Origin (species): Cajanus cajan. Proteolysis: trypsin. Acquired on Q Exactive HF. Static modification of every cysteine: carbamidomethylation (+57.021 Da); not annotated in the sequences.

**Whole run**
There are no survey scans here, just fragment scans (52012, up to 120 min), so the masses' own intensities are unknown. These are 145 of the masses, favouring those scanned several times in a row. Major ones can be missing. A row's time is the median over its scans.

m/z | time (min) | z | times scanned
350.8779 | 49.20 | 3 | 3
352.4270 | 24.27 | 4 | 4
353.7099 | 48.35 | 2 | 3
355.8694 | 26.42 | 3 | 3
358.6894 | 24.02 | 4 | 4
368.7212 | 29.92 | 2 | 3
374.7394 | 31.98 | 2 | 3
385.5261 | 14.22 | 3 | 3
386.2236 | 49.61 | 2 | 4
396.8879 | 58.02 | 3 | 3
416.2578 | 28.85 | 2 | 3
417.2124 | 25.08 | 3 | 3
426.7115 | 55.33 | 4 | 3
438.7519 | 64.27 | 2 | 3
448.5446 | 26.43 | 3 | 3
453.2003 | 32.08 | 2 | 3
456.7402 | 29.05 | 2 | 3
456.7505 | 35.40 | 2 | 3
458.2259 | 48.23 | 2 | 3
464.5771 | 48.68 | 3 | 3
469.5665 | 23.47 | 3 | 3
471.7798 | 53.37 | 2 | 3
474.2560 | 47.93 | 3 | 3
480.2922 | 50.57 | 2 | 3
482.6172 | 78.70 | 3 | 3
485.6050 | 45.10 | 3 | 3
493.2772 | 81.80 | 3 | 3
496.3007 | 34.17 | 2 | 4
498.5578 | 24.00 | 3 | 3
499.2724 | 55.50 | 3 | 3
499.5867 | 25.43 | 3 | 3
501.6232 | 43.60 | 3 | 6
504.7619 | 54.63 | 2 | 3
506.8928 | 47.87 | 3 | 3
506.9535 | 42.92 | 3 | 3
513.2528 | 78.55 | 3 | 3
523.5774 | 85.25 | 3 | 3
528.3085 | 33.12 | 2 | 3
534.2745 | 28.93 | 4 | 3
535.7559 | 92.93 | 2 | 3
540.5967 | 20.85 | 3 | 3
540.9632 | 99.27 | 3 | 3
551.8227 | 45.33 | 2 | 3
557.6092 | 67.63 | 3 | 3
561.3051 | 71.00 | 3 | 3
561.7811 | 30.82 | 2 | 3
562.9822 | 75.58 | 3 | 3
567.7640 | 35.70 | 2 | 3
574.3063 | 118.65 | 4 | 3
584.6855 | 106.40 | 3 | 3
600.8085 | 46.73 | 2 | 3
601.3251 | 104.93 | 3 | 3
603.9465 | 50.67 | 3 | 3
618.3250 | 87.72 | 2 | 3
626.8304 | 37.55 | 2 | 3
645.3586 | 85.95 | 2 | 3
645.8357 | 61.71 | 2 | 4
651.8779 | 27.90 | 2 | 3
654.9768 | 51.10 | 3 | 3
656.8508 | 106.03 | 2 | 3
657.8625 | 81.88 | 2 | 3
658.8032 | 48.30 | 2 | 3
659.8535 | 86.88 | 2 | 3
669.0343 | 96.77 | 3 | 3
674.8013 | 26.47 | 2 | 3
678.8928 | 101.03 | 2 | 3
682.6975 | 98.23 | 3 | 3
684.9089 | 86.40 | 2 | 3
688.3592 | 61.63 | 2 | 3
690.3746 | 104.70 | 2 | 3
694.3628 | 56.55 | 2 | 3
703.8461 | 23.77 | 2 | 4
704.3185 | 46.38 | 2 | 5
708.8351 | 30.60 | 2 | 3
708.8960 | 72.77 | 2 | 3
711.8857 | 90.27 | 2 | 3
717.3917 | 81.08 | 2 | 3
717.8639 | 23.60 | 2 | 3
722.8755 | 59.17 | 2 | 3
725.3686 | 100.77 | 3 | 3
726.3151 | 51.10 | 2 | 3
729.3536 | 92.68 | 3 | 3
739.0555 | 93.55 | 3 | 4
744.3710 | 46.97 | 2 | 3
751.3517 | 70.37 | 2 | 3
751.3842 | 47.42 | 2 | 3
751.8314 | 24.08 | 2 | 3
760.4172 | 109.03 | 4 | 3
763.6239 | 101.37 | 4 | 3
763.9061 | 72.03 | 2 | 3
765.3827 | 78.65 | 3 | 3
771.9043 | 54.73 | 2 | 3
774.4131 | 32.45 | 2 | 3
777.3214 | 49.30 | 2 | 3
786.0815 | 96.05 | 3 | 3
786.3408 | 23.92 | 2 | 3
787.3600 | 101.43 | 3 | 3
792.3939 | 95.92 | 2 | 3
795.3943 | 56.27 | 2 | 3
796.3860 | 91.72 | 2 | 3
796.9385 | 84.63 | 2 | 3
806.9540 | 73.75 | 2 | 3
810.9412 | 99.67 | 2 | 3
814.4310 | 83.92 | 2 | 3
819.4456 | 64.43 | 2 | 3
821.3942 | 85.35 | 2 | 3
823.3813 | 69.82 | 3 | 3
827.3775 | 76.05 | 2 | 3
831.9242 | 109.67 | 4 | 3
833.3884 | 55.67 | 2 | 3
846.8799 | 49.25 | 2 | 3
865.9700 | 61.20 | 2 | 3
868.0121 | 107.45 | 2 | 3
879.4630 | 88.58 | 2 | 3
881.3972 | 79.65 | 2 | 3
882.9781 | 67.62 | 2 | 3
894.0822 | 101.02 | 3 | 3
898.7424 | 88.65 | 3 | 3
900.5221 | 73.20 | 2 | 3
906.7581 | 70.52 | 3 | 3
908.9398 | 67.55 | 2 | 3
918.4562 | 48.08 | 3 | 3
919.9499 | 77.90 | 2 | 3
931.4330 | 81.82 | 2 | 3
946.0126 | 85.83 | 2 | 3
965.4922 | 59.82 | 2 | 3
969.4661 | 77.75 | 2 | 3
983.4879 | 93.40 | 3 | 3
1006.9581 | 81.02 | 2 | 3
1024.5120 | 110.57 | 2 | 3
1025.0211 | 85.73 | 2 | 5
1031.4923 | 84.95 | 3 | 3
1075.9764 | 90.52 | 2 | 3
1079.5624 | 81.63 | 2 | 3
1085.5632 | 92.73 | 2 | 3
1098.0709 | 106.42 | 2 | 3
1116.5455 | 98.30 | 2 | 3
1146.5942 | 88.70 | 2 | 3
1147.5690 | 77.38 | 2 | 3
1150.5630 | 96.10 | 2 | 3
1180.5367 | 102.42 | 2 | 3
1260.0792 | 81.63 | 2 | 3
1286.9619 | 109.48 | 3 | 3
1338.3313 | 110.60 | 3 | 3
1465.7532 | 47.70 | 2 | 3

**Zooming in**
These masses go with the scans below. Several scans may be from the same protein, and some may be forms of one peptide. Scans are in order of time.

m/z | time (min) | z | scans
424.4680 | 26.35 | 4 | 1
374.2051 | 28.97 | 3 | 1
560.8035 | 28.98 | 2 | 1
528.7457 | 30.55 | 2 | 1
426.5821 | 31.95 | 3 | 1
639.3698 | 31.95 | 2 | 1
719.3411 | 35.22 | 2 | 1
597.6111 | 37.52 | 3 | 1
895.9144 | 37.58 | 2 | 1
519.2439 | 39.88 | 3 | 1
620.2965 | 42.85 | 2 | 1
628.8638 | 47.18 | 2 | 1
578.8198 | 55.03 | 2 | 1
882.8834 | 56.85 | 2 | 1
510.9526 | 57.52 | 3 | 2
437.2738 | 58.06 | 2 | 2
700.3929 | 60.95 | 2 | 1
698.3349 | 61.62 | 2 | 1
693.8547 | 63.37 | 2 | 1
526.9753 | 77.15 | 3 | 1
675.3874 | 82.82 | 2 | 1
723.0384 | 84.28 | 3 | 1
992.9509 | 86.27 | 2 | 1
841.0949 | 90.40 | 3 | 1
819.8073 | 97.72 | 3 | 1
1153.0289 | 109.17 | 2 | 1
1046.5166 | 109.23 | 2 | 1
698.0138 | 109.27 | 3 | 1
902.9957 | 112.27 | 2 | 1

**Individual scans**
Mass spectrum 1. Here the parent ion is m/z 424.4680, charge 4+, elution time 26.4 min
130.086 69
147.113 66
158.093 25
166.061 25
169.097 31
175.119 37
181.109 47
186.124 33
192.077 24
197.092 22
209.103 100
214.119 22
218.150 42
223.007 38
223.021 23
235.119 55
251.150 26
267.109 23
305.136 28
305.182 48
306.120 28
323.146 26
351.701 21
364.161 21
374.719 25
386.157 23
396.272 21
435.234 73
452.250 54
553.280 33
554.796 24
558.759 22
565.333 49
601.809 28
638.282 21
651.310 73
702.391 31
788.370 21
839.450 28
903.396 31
Annotated peaks: no assignments
Call: not identified

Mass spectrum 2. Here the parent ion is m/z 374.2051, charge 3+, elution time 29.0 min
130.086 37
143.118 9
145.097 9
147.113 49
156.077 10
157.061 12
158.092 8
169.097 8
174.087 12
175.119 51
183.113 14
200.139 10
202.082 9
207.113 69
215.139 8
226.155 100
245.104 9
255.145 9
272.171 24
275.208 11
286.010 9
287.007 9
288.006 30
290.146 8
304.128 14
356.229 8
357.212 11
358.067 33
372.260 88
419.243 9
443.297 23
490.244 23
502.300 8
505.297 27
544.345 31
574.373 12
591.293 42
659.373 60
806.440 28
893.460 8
Annotated peaks: 147.113 = y1 +K, 275.208 = y2 +K, 372.260 = y3 +P, 443.297 = y4 +A, 544.345 = y5 +T, 659.373 = y6 +D, 806.440 = y7 +F, 130.086 = y1-NH3, 200.139 = a2
Call: INSFDTAPKK
Chance of being right: 99%
From: Oxysterol-binding protein 8 (KK1_033589, A0A151RQT9)

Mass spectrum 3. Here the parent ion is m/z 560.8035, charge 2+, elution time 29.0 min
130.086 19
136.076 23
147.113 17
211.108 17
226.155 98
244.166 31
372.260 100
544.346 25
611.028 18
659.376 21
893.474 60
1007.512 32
Same neutral mass as scan 2, in a different charge state and at about the same time. Recurring here: that scan's y1, y3, y5 and y6.
Annotated peaks: 147.113 = y1 +K, 372.260 = y3 +PK, 544.346 = y5 +TA, 659.376 = y6 +D, 893.474 = y8 +SF, 1007.512 = y9 +N, 130.086 = y1-NH3, 211.108 = b2-NH3, 226.155 = PK internal
Call: INSFDTAPKK
Chance of being right: 99%
From: Oxysterol-binding protein 8 (KK1_033589, A0A151RQT9)

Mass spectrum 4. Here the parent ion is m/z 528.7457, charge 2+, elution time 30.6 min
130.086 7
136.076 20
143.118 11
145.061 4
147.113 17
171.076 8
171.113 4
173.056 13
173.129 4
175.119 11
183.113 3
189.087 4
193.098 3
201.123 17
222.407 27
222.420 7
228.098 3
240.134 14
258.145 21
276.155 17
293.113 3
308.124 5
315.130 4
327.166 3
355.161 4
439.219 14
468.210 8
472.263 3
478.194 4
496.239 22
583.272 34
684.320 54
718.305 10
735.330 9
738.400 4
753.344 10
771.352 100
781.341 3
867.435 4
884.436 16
Annotated peaks: 147.113 = y1 +K, 276.155 = y2 +E, 439.219 = y3 +Y, 496.239 = y4 +G, 583.272 = y5 +S, 684.320 = y6 +T, 771.352 = y7 +S, 884.436 = y8 +L, 173.056 = b2 +GD, 781.341 = b8, 130.086 = y1-NH3, 753.344 = y7-H2O, 355.161 = b4-H2O, 145.061 = a2, 258.145 = a3, 171.076 = ST-H2O internal, 173.129 = LS-CO internal, 183.113 = LS-H2O internal, 189.087 = ST internal, 201.123 = LS internal, 293.113 = YE internal, 308.124 = SGY internal, 136.076 = Imm-Y
Call: GDLSTSGYEK
Chance of being right: 99%
From: Oxysterol-binding protein 8 (KK1_033589, A0A151RQT9)

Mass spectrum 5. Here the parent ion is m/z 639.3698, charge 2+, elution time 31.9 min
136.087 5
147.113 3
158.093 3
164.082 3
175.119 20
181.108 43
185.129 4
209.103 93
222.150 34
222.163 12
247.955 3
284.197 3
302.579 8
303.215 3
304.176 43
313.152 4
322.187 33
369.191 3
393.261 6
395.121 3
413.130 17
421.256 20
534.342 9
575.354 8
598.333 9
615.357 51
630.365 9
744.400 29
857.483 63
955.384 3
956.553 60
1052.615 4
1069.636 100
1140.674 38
Annotated peaks: 175.119 = y1 +R, 303.215 = y2 +K, 615.357 = y5 +PTN, 744.400 = y6 +E, 857.483 = y7 +L, 956.553 = y8 +V, 1069.636 = y9 +L, 1140.674 = y10 +A, 209.103 = b2 +HA, 322.187 = b3 +L, 421.256 = b4 +V, 534.342 = b5 +L, 158.093 = y1-NH3, 598.333 = y5-NH3, 1052.615 = y9-NH3, 304.176 = b3-H2O, 181.108 = a2, 393.261 = a4, 630.365 = precursor-H2O^2+, 185.129 = AL internal, 284.197 = ALV internal, 313.152 = PTN internal
Call: HALVLEPTNKR
Chance of being right: 99%
From: Glutamyl-tRNA(Gln) amidotransferase subunit A (KK1_023790, A0A151TKA1)

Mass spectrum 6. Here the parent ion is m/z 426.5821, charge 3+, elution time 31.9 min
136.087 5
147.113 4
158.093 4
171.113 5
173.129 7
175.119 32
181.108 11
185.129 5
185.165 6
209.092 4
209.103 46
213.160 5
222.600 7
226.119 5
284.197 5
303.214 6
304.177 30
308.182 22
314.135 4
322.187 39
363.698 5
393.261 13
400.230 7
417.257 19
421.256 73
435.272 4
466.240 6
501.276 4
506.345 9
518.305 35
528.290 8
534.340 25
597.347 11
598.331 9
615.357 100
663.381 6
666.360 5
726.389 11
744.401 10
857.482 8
The same neutral mass as scan 5, at another charge and at about the same time. Recurring here: scan 5's b3, b4, b5, y1, y2, y5, y6 and y7.
Annotated peaks: 175.119 = y1 +R, 303.214 = y2 +K, 417.257 = y3 +N, 518.305 = y4 +T, 615.357 = y5 +P, 308.182 = y5^2+, 744.401 = y6 +E, 857.482 = y7 +L, 209.103 = b2 +HA, 322.187 = b3 +L, 421.256 = b4 +V, 534.340 = b5 +L, 663.381 = b6 +E, 158.093 = y1-NH3, 400.230 = y3-NH3, 501.276 = y4-NH3, 597.347 = y5-H2O, 598.331 = y5-NH3, 726.389 = y6-H2O, 363.698 = y6-H2O^2+, 304.177 = b3-H2O, 181.108 = a2, 393.261 = a4, 506.345 = a5, 185.129 = AL internal, 185.165 = LV-CO internal, 213.160 = LV internal, 284.197 = ALV internal
Call: HALVLEPTNKR
Chance of being right: 99%
From: Glutamyl-tRNA(Gln) amidotransferase subunit A (KK1_023790, A0A151TKA1)

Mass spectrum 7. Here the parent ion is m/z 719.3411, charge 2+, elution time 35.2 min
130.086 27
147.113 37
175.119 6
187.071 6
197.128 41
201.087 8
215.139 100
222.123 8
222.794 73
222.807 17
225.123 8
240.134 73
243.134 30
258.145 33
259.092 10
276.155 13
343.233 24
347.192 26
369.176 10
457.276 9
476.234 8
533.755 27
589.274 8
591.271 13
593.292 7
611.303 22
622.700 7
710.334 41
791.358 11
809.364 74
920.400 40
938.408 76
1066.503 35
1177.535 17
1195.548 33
Annotated peaks: 147.113 = y1 +K, 276.155 = y2 +E, 347.192 = y3 +A, 476.234 = y4 +E, 809.364 = y7 +GFE, 938.408 = y8 +E, 1066.503 = y9 +K, 533.755 = y9^2+, 1195.548 = y10 +E, 243.134 = b2 +EI, 130.086 = y1-NH3, 258.145 = y2-H2O, 791.358 = y7-H2O, 920.400 = y8-H2O, 1177.535 = y10-H2O, 589.274 = y10-H2O^2+, 225.123 = b2-H2O, 611.303 = b5-H2O, 215.139 = a2, 710.334 = precursor-H2O^2+, 187.071 = EG internal, 201.087 = EA internal, 259.092 = EE internal
Call: EIEKEGFEEAEK
Chance of being right: 99%
From: Calreticulin (KK1_018777, A0A151TAW8)

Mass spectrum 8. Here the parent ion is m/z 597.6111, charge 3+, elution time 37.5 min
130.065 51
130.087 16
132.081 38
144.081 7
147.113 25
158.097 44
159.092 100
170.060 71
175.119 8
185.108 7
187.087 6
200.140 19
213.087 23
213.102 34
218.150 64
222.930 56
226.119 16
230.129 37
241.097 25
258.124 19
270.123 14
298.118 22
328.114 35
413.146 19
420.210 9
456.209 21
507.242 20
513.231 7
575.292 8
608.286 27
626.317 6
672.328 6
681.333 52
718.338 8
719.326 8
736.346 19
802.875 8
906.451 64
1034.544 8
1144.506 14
Annotated peaks: 147.113 = y1 +K, 218.150 = y2 +A, 420.210 = y4 +SD, 507.242 = y5 +S, 608.286 = y6 +T, 736.346 = y7 +Q, 906.451 = y9 +GI, 1034.544 = y10 +K, 575.292 = y11^2+ +D, 681.333 = y13^2+ +PD, 802.875 = y16^2+ +AGD, 258.124 = b2 +WA, 130.087 = y1-NH3, 200.140 = y2-H2O, 718.338 = y7-H2O, 719.326 = y7-NH3, 672.328 = y13-H2O^2+, 230.129 = a2, 213.087 = DP internal, 328.114 = DPD internal, 456.209 = PDDK internal, 513.231 = PDDKG internal, 626.317 = PDDKGI internal, 159.092 = Imm-W
Call: WAGDPDDKGIQTSSDAK
Chance of being right: 99%
From: Calreticulin (KK1_018777, A0A151TAW8)

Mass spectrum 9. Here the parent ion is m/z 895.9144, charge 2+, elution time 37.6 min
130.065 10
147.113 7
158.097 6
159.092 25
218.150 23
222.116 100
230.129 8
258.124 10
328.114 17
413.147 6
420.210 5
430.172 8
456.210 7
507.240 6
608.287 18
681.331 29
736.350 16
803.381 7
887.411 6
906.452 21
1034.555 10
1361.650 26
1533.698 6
Same neutral mass as scan 8, in a different charge state and at about the same time. The peaks in common include scan 8's y2, y4, y5, y6, y7, y9, y10 and y13^2+.
Annotated peaks: 147.113 = y1 +K, 218.150 = y2 +A, 420.210 = y4 +SD, 507.240 = y5 +S, 608.287 = y6 +T, 736.350 = y7 +Q, 906.452 = y9 +GI, 1034.555 = y10 +K, 1361.650 = y13 +PDD, 681.331 = y13^2+, 1533.698 = y15 +GD, 258.124 = b2 +WA, 430.172 = b4 +GD, 230.129 = a2, 328.114 = DPD internal, 456.210 = PDDK internal, 159.092 = Imm-W
Call: WAGDPDDKGIQTSSDAK
Chance of being right: 99%
From: Calreticulin (KK1_018777, A0A151TAW8)

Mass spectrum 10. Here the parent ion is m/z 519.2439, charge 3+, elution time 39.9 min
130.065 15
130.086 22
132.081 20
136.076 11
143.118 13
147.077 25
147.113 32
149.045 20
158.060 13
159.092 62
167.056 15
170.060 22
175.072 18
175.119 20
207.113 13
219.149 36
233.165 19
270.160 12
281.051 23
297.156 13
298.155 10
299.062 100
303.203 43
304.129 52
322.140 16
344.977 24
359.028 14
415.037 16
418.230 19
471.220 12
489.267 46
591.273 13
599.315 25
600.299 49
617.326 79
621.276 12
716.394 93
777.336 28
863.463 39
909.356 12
Annotated peaks: 147.113 = y1 +K, 621.276 = y9^2+, 130.086 = y1-NH3, 298.155 = b2-NH3, 136.076 = Imm-Y, 159.092 = Imm-W
Call: WKEEERDSYWK
Chance of being right: 60%
Not ruled out: something unlisted (confidence 40%)
From: Oxysterol-binding protein 8 (KK1_033589, A0A151RQT9), if the peptide is right

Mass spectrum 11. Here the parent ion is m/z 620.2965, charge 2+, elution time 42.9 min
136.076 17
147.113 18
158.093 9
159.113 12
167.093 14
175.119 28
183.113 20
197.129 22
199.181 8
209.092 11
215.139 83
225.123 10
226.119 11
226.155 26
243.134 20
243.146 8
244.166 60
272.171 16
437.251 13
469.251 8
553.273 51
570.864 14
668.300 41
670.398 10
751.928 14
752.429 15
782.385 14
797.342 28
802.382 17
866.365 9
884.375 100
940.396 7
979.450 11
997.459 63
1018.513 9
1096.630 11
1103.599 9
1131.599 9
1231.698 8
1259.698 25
Annotated peaks: 175.119 = y1 +R, 553.273 = y4 +YQS, 668.300 = y5 +D, 797.342 = y6 +E, 884.375 = y7 +S, 997.459 = y8 +L, 243.134 = b2 +EI, 158.093 = y1-NH3, 866.365 = y7-H2O, 979.450 = y8-H2O, 225.123 = b2-H2O, 215.139 = a2, 136.076 = Imm-Y
Call: EILSEDYQSR
Chance of being right: 99%
From: Glutamyl-tRNA(Gln) amidotransferase subunit A (KK1_023790, A0A151TKA1)

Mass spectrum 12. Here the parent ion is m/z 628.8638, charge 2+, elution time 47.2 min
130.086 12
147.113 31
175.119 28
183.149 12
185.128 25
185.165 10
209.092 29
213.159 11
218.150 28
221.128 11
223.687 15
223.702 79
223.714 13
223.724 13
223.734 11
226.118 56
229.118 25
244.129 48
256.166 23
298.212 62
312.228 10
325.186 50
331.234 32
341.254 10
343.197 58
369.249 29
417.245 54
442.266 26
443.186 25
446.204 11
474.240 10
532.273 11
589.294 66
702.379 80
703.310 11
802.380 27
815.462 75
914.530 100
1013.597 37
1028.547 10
Annotated peaks: 147.113 = y1 +K, 417.245 = y4 +GNV, 532.273 = y5 +D, 589.294 = y6 +G, 702.379 = y7 +L, 815.462 = y8 +I, 914.530 = y9 +V, 1013.597 = y10 +V, 244.129 = b2 +DK, 343.197 = b3 +V, 442.266 = b4 +V, 130.086 = y1-NH3, 226.118 = b2-H2O, 325.186 = b3-H2O, 185.165 = VI-CO internal, 213.159 = VI internal, 312.228 = VVI internal
Call: DKVVILGDGNVK
Chance of being right: 99%
From: Isoflavone reductase (KK1_013100, A0A151TIA4)

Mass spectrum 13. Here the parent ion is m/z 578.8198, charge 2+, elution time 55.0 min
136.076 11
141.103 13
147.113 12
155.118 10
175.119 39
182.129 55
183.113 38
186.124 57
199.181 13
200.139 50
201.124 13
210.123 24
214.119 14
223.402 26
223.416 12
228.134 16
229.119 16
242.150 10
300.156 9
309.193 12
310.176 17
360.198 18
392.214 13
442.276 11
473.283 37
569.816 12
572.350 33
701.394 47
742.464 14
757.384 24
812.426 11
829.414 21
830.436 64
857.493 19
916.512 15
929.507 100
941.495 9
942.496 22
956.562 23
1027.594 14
Annotated peaks: 175.119 = y1 +R, 360.198 = y3 +AN, 473.283 = y4 +L, 572.350 = y5 +V, 701.394 = y6 +E, 830.436 = y7 +E, 929.507 = y8 +V, 228.134 = b2 +QV, 812.426 = y7-H2O, 210.123 = b2-H2O, 309.193 = b3-H2O, 310.176 = b3-NH3, 200.139 = a2, 569.816 = precursor-H2O^2+, 201.124 = VE-CO internal, 229.119 = VE internal
Call: QVVEEVLANR
Chance of being right: 99%
From: Calreticulin (KK1_018777, A0A151TAW8)

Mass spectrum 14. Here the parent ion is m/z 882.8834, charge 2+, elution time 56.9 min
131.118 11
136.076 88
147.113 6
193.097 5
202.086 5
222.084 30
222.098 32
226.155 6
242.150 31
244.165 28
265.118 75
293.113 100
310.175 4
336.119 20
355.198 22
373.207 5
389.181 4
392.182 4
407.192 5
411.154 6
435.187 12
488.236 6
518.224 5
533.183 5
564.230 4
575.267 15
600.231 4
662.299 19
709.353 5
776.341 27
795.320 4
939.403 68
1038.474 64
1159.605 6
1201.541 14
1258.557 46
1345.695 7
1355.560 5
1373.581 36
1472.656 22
Annotated peaks: 147.113 = y1 +K, 244.165 = y2 +P, 373.207 = y3 +E, 488.236 = y4 +D, 575.267 = y5 +S, 662.299 = y6 +S, 776.341 = y7 +N, 939.403 = y8 +Y, 1038.474 = y9 +V, 1201.541 = y10 +Y, 1258.557 = y11 +G, 1373.581 = y12 +D, 1472.656 = y13 +V, 293.113 = b2 +YE, 392.182 = b3 +V, 564.230 = b5 +DG, 226.155 = y2-H2O, 355.198 = y3-H2O, 265.118 = a2, 336.119 = DGY internal, 435.187 = VDGY internal, 136.076 = Imm-Y
Call: YEVDGYVYNSSDEPK
Chance of being right: 99%
From: Oxysterol-binding protein 8 (KK1_033589, A0A151RQT9)

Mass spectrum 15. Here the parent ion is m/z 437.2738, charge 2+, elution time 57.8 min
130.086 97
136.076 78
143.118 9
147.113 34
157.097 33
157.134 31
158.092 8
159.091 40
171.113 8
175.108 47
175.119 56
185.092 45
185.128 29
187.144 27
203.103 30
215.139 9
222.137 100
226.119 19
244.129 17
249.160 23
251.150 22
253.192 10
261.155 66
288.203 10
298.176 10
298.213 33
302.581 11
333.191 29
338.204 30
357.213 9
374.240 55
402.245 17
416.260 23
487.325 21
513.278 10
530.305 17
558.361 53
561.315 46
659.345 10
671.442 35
Annotated peaks: 147.113 = y1 +K, 261.155 = y2 +N, 374.240 = y3 +L, 487.325 = y4 +I, 558.361 = y5 +A, 671.442 = y6 +L, 203.103 = b2 +TT, 130.086 = y1-NH3, 244.129 = y2-NH3, 357.213 = y3-NH3, 185.092 = b2-H2O, 298.176 = b3-H2O, 175.108 = a2, 157.134 = LA-CO internal, 185.128 = LA internal, 187.144 = TL-CO internal, 215.139 = TL internal, 298.213 = LAI internal
Call: TTLAILNK
Chance of being right: 99%
From: Protein SIEVE ELEMENT OCCLUSION B (KK1_023231, A0A151T1A9)

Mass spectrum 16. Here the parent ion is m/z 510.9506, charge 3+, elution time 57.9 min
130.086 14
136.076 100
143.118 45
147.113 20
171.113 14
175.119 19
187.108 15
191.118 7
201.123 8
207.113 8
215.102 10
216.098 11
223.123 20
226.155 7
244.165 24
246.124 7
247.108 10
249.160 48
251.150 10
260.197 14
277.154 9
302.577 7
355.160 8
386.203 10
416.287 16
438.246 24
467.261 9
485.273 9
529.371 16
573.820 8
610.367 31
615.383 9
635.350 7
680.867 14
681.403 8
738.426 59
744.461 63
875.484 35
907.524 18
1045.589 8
Annotated peaks: 175.119 = y1 +R, 610.367 = y5, 681.403 = y6 +A, 738.426 = y7 +G, 875.484 = y8 +H, 438.246 = y8^2+, 1045.589 = y10 +GL, 573.820 = y11^2+ +T, 680.867 = y13^2+ +DV, 171.113 = b2 +AV, 143.118 = a2
Call: AVDVTGLHGAPLQPR
Chance of being right: 99%
From: Glycine-rich protein 2 (KK1_013125, A0A151TID0)

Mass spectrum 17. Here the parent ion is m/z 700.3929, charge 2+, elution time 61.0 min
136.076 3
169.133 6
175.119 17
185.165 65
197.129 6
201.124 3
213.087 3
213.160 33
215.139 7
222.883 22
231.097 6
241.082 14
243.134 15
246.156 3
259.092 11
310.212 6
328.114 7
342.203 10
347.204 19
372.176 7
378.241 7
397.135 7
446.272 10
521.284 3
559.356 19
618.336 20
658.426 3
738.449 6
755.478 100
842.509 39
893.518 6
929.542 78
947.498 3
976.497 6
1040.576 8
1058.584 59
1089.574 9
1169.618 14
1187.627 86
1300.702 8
Annotated peaks: 175.119 = y1 +R, 246.156 = y2 +A, 347.204 = y3 +T, 446.272 = y4 +V, 559.356 = y5 +L, 658.426 = y6 +V, 755.478 = y7 +P, 378.241 = y7^2+, 842.509 = y8 +S, 929.542 = y9 +S, 1058.584 = y10 +E, 1187.627 = y11 +E, 1300.702 = y12 +L, 213.160 = b2 +VL, 342.203 = b3 +E, 738.449 = y7-NH3, 1040.576 = y10-H2O, 521.284 = y10-NH3^2+, 1169.618 = y11-H2O, 185.165 = a2, 169.133 = PV-CO internal, 197.129 = PV internal, 201.124 = VT internal, 215.139 = LE-CO internal, 231.097 = EE-CO internal, 241.082 = EE-H2O internal, 243.134 = LE internal, 259.092 = EE internal, 310.212 = PVL internal, 372.176 = LEE internal
Call: VLEESSPVLVTAR
Chance of being right: 99%
From: FAS-associated factor 2-B (KK1_007189, A0A151U5D8)

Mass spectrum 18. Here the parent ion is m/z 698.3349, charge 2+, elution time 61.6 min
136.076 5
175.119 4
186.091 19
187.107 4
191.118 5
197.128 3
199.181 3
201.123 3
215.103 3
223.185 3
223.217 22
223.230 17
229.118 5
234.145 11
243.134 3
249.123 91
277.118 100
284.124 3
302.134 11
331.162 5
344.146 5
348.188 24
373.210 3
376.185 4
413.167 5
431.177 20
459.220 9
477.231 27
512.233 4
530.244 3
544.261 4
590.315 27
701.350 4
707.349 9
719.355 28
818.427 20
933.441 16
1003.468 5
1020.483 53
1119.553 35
Annotated peaks: 234.145 = y2 +SK, 348.188 = y3 +N, 477.231 = y4 +E, 590.315 = y5 +I, 719.355 = y6 +E, 818.427 = y7 +V, 933.441 = y8 +D, 1020.483 = y9 +S, 1119.553 = y10 +V, 277.118 = b2 +FE, 376.185 = b3 +V, 331.162 = y3-NH3, 459.220 = y4-H2O, 701.350 = y6-H2O, 1003.468 = y9-NH3, 249.123 = a2, 187.107 = VS internal, 201.123 = EV-CO internal, 215.103 = DV internal, 229.118 = EV internal, 243.134 = EI internal, 284.124 = VSD-H2O internal, 302.134 = VSD internal, 344.146 = DVE internal, 431.177 = EVSD internal
Call: FEVSDVEIENSK
Chance of being right: 99%
From: Glutamyl-tRNA(Gln) amidotransferase subunit A (KK1_023790, A0A151TKA1)

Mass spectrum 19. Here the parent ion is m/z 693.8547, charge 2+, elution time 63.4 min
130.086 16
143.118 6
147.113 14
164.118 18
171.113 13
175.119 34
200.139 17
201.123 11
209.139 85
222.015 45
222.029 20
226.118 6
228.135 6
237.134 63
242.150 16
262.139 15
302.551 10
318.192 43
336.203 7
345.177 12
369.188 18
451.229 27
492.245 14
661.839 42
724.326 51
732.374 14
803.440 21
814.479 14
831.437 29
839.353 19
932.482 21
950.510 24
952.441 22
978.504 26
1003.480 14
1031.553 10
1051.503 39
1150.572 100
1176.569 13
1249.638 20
Annotated peaks: 175.119 = y1 +R, 451.229 = y3 +FE, 724.326 = y6 +ASD, 839.353 = y7 +D, 952.441 = y8 +L, 1051.503 = y9 +V, 1150.572 = y10 +V, 1249.638 = y11 +V, 237.134 = b2 +HV, 336.203 = b3 +V, 318.192 = b3-H2O, 803.440 = b8-H2O, 209.139 = a2
Call: HVVVLDASDFER
Chance of being right: 99%
From: Syntaxin-24 (KK1_029264, A0A151S2Q4)

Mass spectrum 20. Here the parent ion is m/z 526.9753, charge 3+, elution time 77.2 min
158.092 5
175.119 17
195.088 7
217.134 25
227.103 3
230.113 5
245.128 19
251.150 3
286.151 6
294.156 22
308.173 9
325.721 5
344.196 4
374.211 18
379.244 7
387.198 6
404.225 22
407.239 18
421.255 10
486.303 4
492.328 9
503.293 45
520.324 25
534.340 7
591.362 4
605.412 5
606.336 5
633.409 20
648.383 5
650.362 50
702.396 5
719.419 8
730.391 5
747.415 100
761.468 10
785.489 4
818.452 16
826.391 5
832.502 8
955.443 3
Annotated peaks: 175.119 = y1 +R, 404.225 = y3 +TQ, 503.293 = y4 +V, 650.362 = y5 +F, 747.415 = y6 +P, 374.211 = y6^2+, 818.452 = y7 +A, 294.156 = b3 +VGH, 407.239 = b4 +I, 520.324 = b5 +L, 633.409 = b6 +L, 761.468 = b7 +Q, 832.502 = b8 +A, 158.092 = y1-NH3, 286.151 = y2-NH3, 387.198 = y3-NH3, 730.391 = y6-NH3, 379.244 = a4, 492.328 = a5, 605.412 = a6, 195.088 = GH internal, 217.134 = PF-CO internal, 230.113 = TQ internal, 245.128 = PF internal, 251.150 = HI internal, 308.173 = GHI internal, 344.196 = PFV internal, 421.255 = GHIL internal
Call: VGHILLQAPFVTQR
Chance of being right: 99%
From: Glutamyl-tRNA(Gln) amidotransferase subunit A (KK1_023790, A0A151TKA1)

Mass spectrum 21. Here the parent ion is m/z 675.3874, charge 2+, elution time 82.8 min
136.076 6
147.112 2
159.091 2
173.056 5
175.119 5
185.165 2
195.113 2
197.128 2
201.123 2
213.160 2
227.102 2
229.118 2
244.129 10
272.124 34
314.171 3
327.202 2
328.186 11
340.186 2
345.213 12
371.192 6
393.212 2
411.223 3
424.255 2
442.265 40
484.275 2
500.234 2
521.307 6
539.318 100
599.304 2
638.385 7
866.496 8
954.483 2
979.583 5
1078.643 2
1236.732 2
Annotated peaks: 147.112 = y1 +K, 345.213 = y3 +PT, 442.265 = y4 +P, 539.318 = y5 +P, 638.385 = y6 +V, 866.496 = y8 +DL, 979.583 = y9 +L, 1078.643 = y10 +V, 173.056 = b2 +DG, 272.124 = b3 +V, 371.192 = b4 +V, 484.275 = b5 +L, 599.304 = b6 +D, 327.202 = y3-H2O, 328.186 = y3-NH3, 424.255 = y4-H2O, 521.307 = y5-H2O, 244.129 = a3, 185.165 = VL-CO internal, 195.113 = PP internal, 197.128 = VP internal, 201.123 = LD-CO internal, 213.160 = VL internal, 229.118 = LD internal, 393.212 = PPPT internal
Call: DGVVLDLVPPPTK
Chance of being right: 99%
From: Oxysterol-binding protein 8 (KK1_033589, A0A151RQT9)

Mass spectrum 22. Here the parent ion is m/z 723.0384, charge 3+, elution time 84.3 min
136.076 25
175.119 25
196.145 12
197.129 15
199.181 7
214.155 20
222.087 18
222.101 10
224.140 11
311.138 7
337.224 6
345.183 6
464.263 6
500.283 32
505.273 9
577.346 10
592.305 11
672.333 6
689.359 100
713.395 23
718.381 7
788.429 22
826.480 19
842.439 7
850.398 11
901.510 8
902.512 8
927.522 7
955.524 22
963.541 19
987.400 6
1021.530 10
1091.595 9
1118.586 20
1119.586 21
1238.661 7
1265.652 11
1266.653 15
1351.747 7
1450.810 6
Annotated peaks: 175.119 = y1 +R, 500.283 = y4 +PLD, 713.395 = y6 +NV, 826.480 = y7 +I, 963.541 = y8 +H, 1091.595 = y9 +Q, 1238.661 = y10 +F, 850.398 = y14^2+, 224.140 = b2-H2O, 337.224 = b3-H2O, 214.155 = a2, 464.263 = HINV internal
Call: QIIIADDCFQHINVPLDR
Chance of being right: 90%
From: Glutamyl-tRNA(Gln) amidotransferase subunit A (KK1_023790, A0A151TKA1)

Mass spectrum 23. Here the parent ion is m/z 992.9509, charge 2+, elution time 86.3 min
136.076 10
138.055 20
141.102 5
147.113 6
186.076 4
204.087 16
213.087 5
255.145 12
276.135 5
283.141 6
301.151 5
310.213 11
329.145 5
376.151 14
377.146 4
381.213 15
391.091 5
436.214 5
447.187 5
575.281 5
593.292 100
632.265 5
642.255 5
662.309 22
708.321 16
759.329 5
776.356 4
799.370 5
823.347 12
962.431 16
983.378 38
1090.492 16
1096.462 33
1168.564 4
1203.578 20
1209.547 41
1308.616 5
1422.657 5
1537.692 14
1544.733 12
Annotated peaks: 147.113 = y1 +K, 381.213 = y3 +YA, 593.292 = y5 +PD, 708.321 = y6 +D, 823.347 = y7 +D, 983.378 = y8 +C, 1096.462 = y9 +I, 1209.547 = y10 +L, 1308.616 = y11 +V, 1422.657 = y12 +N, 1537.692 = y13 +D, 301.151 = b4, 776.356 = b8, 575.281 = y5-H2O, 283.141 = b4-H2O, 759.329 = b8-NH3, 213.087 = DP internal, 329.145 = DNV internal, 376.151 = PDY internal, 377.146 = FDN internal, 391.091 = CDD internal, 447.187 = PDYA internal, 136.076 = Imm-Y
Call: GGSVFDNVLICDDPDYAK
Chance of being right: 99%
From: Calreticulin (KK1_018777, A0A151TAW8)

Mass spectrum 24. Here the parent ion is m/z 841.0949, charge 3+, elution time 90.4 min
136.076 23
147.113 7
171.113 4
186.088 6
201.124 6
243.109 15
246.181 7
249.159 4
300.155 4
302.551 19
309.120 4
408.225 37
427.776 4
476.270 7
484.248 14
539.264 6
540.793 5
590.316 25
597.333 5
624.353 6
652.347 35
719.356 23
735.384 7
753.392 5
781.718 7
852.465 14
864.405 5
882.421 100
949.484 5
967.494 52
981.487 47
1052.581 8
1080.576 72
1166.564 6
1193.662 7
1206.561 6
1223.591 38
Annotated peaks: no assignments
Call: no reliable match

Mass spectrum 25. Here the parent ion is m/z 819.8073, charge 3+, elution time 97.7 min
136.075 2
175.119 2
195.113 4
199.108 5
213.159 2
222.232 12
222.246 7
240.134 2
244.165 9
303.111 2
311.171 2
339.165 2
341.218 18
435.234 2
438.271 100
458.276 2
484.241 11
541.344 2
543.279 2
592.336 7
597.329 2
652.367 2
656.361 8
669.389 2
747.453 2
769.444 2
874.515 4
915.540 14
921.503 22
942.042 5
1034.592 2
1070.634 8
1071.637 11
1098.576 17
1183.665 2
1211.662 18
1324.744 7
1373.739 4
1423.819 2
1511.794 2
Annotated peaks: 244.165 = y2 +PK, 341.218 = y3 +P, 438.271 = y4 +P, 921.503 = y9, 1034.592 = y10 +I, 669.389 = b7, 1098.576 = b11, 1211.662 = b12 +I, 1324.744 = b13 +L, 1423.819 = b14 +V, 339.165 = b4-NH3, 652.367 = b7-NH3, 597.329 = b12-H2O^2+, 1183.665 = a12, 195.113 = PP internal, 199.108 = PT internal, 213.159 = LV internal, 484.241 = PTVAD internal
Call: AAVNSLLKDEGILVIPTVADPPPK
Chance of being right: 90%
From: Glutamyl-tRNA(Gln) amidotransferase subunit A (KK1_023790, A0A151TKA1)

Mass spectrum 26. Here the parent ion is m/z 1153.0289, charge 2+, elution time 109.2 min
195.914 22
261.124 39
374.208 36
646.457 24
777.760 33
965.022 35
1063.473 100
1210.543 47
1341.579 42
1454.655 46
Annotated peaks: 1063.473 = y10, 1210.543 = y11 +F, 1341.579 = y12 +M, 1454.655 = y13 +L, 261.124 = PY internal, 374.208 = PYI internal
Call: FGGDTPYILMFGPDLCGTDTK
Chance of being right: 60%
Not ruled out: something unlisted (confidence 40%)
From: Calreticulin (KK1_018777, A0A151TAW8), if the peptide is right

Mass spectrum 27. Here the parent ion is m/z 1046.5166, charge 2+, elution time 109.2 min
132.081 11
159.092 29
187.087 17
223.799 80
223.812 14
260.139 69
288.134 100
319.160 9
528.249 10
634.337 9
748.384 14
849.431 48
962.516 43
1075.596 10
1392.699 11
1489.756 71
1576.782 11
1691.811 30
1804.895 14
Annotated peaks: 319.160 = y3 +GDK, 634.337 = y6 +LTT, 748.384 = y7 +N, 849.431 = y8 +T, 962.516 = y9 +L, 1075.596 = y10 +I, 1392.699 = y13 +GEM, 1489.756 = y14 +P, 1576.782 = y15 +S, 1691.811 = y16 +D, 1804.895 = y17 +I, 288.134 = b2 +TW, 260.139 = a2, 528.249 = PGEMI internal, 159.092 = Imm-W
Call: TWIDSPGEMILTNLTTGDK
Chance of being right: 99%
From: Oxysterol-binding protein 8 (KK1_033589, A0A151RQT9)

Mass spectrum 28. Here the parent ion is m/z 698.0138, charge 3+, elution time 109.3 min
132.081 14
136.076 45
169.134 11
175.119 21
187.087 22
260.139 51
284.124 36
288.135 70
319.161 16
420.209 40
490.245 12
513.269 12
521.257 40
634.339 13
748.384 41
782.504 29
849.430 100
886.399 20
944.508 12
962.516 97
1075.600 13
Same neutral mass as scan 27, at another charge and at about the same time. Recurring here: that scan's b2, y3, y6, y7, y8, y9 and y10.
Annotated peaks: 319.161 = y3 +GDK, 420.209 = y4 +T, 521.257 = y5 +T, 634.339 = y6 +L, 748.384 = y7 +N, 849.430 = y8 +T, 962.516 = y9 +L, 1075.600 = y10 +I, 288.135 = b2 +TW, 886.399 = b8, 944.508 = y9-H2O, 260.139 = a2, 284.124 = PGE internal
Call: TWIDSPGEMILTNLTTGDK
Chance of being right: 99%
From: Oxysterol-binding protein 8 (KK1_033589, A0A151RQT9)

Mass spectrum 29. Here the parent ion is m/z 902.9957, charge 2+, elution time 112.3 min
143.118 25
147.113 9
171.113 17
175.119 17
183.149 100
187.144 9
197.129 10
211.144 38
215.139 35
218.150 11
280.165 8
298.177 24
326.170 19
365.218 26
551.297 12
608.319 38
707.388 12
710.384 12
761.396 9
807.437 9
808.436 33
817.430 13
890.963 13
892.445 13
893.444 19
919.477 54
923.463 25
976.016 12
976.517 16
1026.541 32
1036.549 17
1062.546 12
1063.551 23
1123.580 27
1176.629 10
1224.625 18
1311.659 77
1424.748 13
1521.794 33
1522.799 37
Annotated peaks: 147.113 = y1 +K, 218.150 = y2 +A, 365.218 = y3 +F, 551.297 = y4 +W, 608.319 = y5 +G, 707.388 = y6 +V, 808.436 = y7 +T, 923.463 = y8 +D, 1036.549 = y9 +L, 1123.580 = y10 +S, 1224.625 = y11 +T, 1311.659 = y12 +S, 1424.748 = y13 +I, 1521.794 = y14 +P, 761.396 = y14^2+, 171.113 = b2 +GI, 143.118 = a2, 183.149 = IP-CO internal, 211.144 = IP internal, 280.165 = PIS-H2O internal, 298.177 = PIS internal, 1522.799 = y14 iso1
Call: GIIPISTSLDTVGWFAK
Chance of being right: 99%
From: Glutamyl-tRNA(Gln) amidotransferase subunit A (KK1_023790, A0A151TKA1)

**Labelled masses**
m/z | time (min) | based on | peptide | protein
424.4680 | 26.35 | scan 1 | unlabelled | -
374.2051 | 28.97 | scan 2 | INSFDTAPKK | Oxysterol-binding protein 8 (A0A151RQT9)
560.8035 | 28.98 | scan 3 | INSFDTAPKK | Oxysterol-binding protein 8 (A0A151RQT9)
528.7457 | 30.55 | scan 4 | GDLSTSGYEK | Oxysterol-binding protein 8 (A0A151RQT9)
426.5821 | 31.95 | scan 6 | HALVLEPTNKR | Glutamyl-tRNA(Gln) amidotransferase subunit A (A0A151TKA1)
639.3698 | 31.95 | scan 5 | HALVLEPTNKR | Glutamyl-tRNA(Gln) amidotransferase subunit A (A0A151TKA1)
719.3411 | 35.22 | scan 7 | EIEKEGFEEAEK | Calreticulin (A0A151TAW8)
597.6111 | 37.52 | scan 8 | WAGDPDDKGIQTSSDAK | Calreticulin (A0A151TAW8)
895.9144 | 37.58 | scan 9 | WAGDPDDKGIQTSSDAK | Calreticulin (A0A151TAW8)
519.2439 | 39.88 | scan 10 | WKEEERDSYWK (uncertain) | Oxysterol-binding protein 8 (A0A151RQT9), if the peptide is right
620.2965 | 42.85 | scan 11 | EILSEDYQSR | Glutamyl-tRNA(Gln) amidotransferase subunit A (A0A151TKA1)
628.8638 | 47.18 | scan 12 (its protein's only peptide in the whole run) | DKVVILGDGNVK | Isoflavone reductase (A0A151TIA4) (rests on one peptide)
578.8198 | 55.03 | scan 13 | QVVEEVLANR | Calreticulin (A0A151TAW8)
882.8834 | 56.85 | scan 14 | YEVDGYVYNSSDEPK | Oxysterol-binding protein 8 (A0A151RQT9)
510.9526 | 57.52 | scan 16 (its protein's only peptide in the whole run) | AVDVTGLHGAPLQPR | Glycine-rich protein 2 (A0A151TID0) (rests on one peptide)
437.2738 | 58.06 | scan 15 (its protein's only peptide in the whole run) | TTLAILNK | Protein SIEVE ELEMENT OCCLUSION B (A0A151T1A9) (rests on one peptide)
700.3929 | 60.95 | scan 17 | VLEESSPVLVTAR | FAS-associated factor 2-B (A0A151U5D8)
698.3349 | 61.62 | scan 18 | FEVSDVEIENSK | Glutamyl-tRNA(Gln) amidotransferase subunit A (A0A151TKA1)
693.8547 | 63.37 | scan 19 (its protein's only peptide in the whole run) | HVVVLDASDFER | Syntaxin-24 (A0A151S2Q4) (rests on one peptide)
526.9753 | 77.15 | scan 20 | VGHILLQAPFVTQR | Glutamyl-tRNA(Gln) amidotransferase subunit A (A0A151TKA1)
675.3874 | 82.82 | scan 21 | DGVVLDLVPPPTK | Oxysterol-binding protein 8 (A0A151RQT9)
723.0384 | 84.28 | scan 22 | QIIIADDCFQHINVPLDR | Glutamyl-tRNA(Gln) amidotransferase subunit A (A0A151TKA1)
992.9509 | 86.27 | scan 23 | GGSVFDNVLICDDPDYAK | Calreticulin (A0A151TAW8)
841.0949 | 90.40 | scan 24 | unlabelled | -
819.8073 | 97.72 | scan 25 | AAVNSLLKDEGILVIPTVADPPPK | Glutamyl-tRNA(Gln) amidotransferase subunit A (A0A151TKA1)
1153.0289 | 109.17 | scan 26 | FGGDTPYILMFGPDLCGTDTK (uncertain) | Calreticulin (A0A151TAW8), if the peptide is right
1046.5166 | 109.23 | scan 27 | TWIDSPGEMILTNLTTGDK | Oxysterol-binding protein 8 (A0A151RQT9)
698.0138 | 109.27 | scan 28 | TWIDSPGEMILTNLTTGDK | Oxysterol-binding protein 8 (A0A151RQT9)
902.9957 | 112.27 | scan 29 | GIIPISTSLDTVGWFAK | Glutamyl-tRNA(Gln) amidotransferase subunit A (A0A151TKA1)

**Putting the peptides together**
- Scans 2, 3, 4, 14, 21, 27 and 28: 5 peptides of Oxysterol-binding protein 8 (KK1_033589, A0A151RQT9). These scans cover residues 223-235, 244-262, 278-292, 344-353 and 371-380 of its 462 residues. Scan 10 may belong here too.
- Scans 5, 6, 11, 18, 20, 22, 25 and 29: 7 peptides of Glutamyl-tRNA(Gln) amidotransferase subunit A (KK1_023790, A0A151TKA1). These scans cover residues 192-208, 216-229, 233-250, 343-354, 362-385, 390-399 and 568-578 of its 591 residues.
- Scans 7, 8, 9, 13 and 23: 4 peptides of Calreticulin (KK1_018777, A0A151TAW8). These scans cover residues 65-81 and 332-371 of its 439 residues. Scan 26 may belong here too.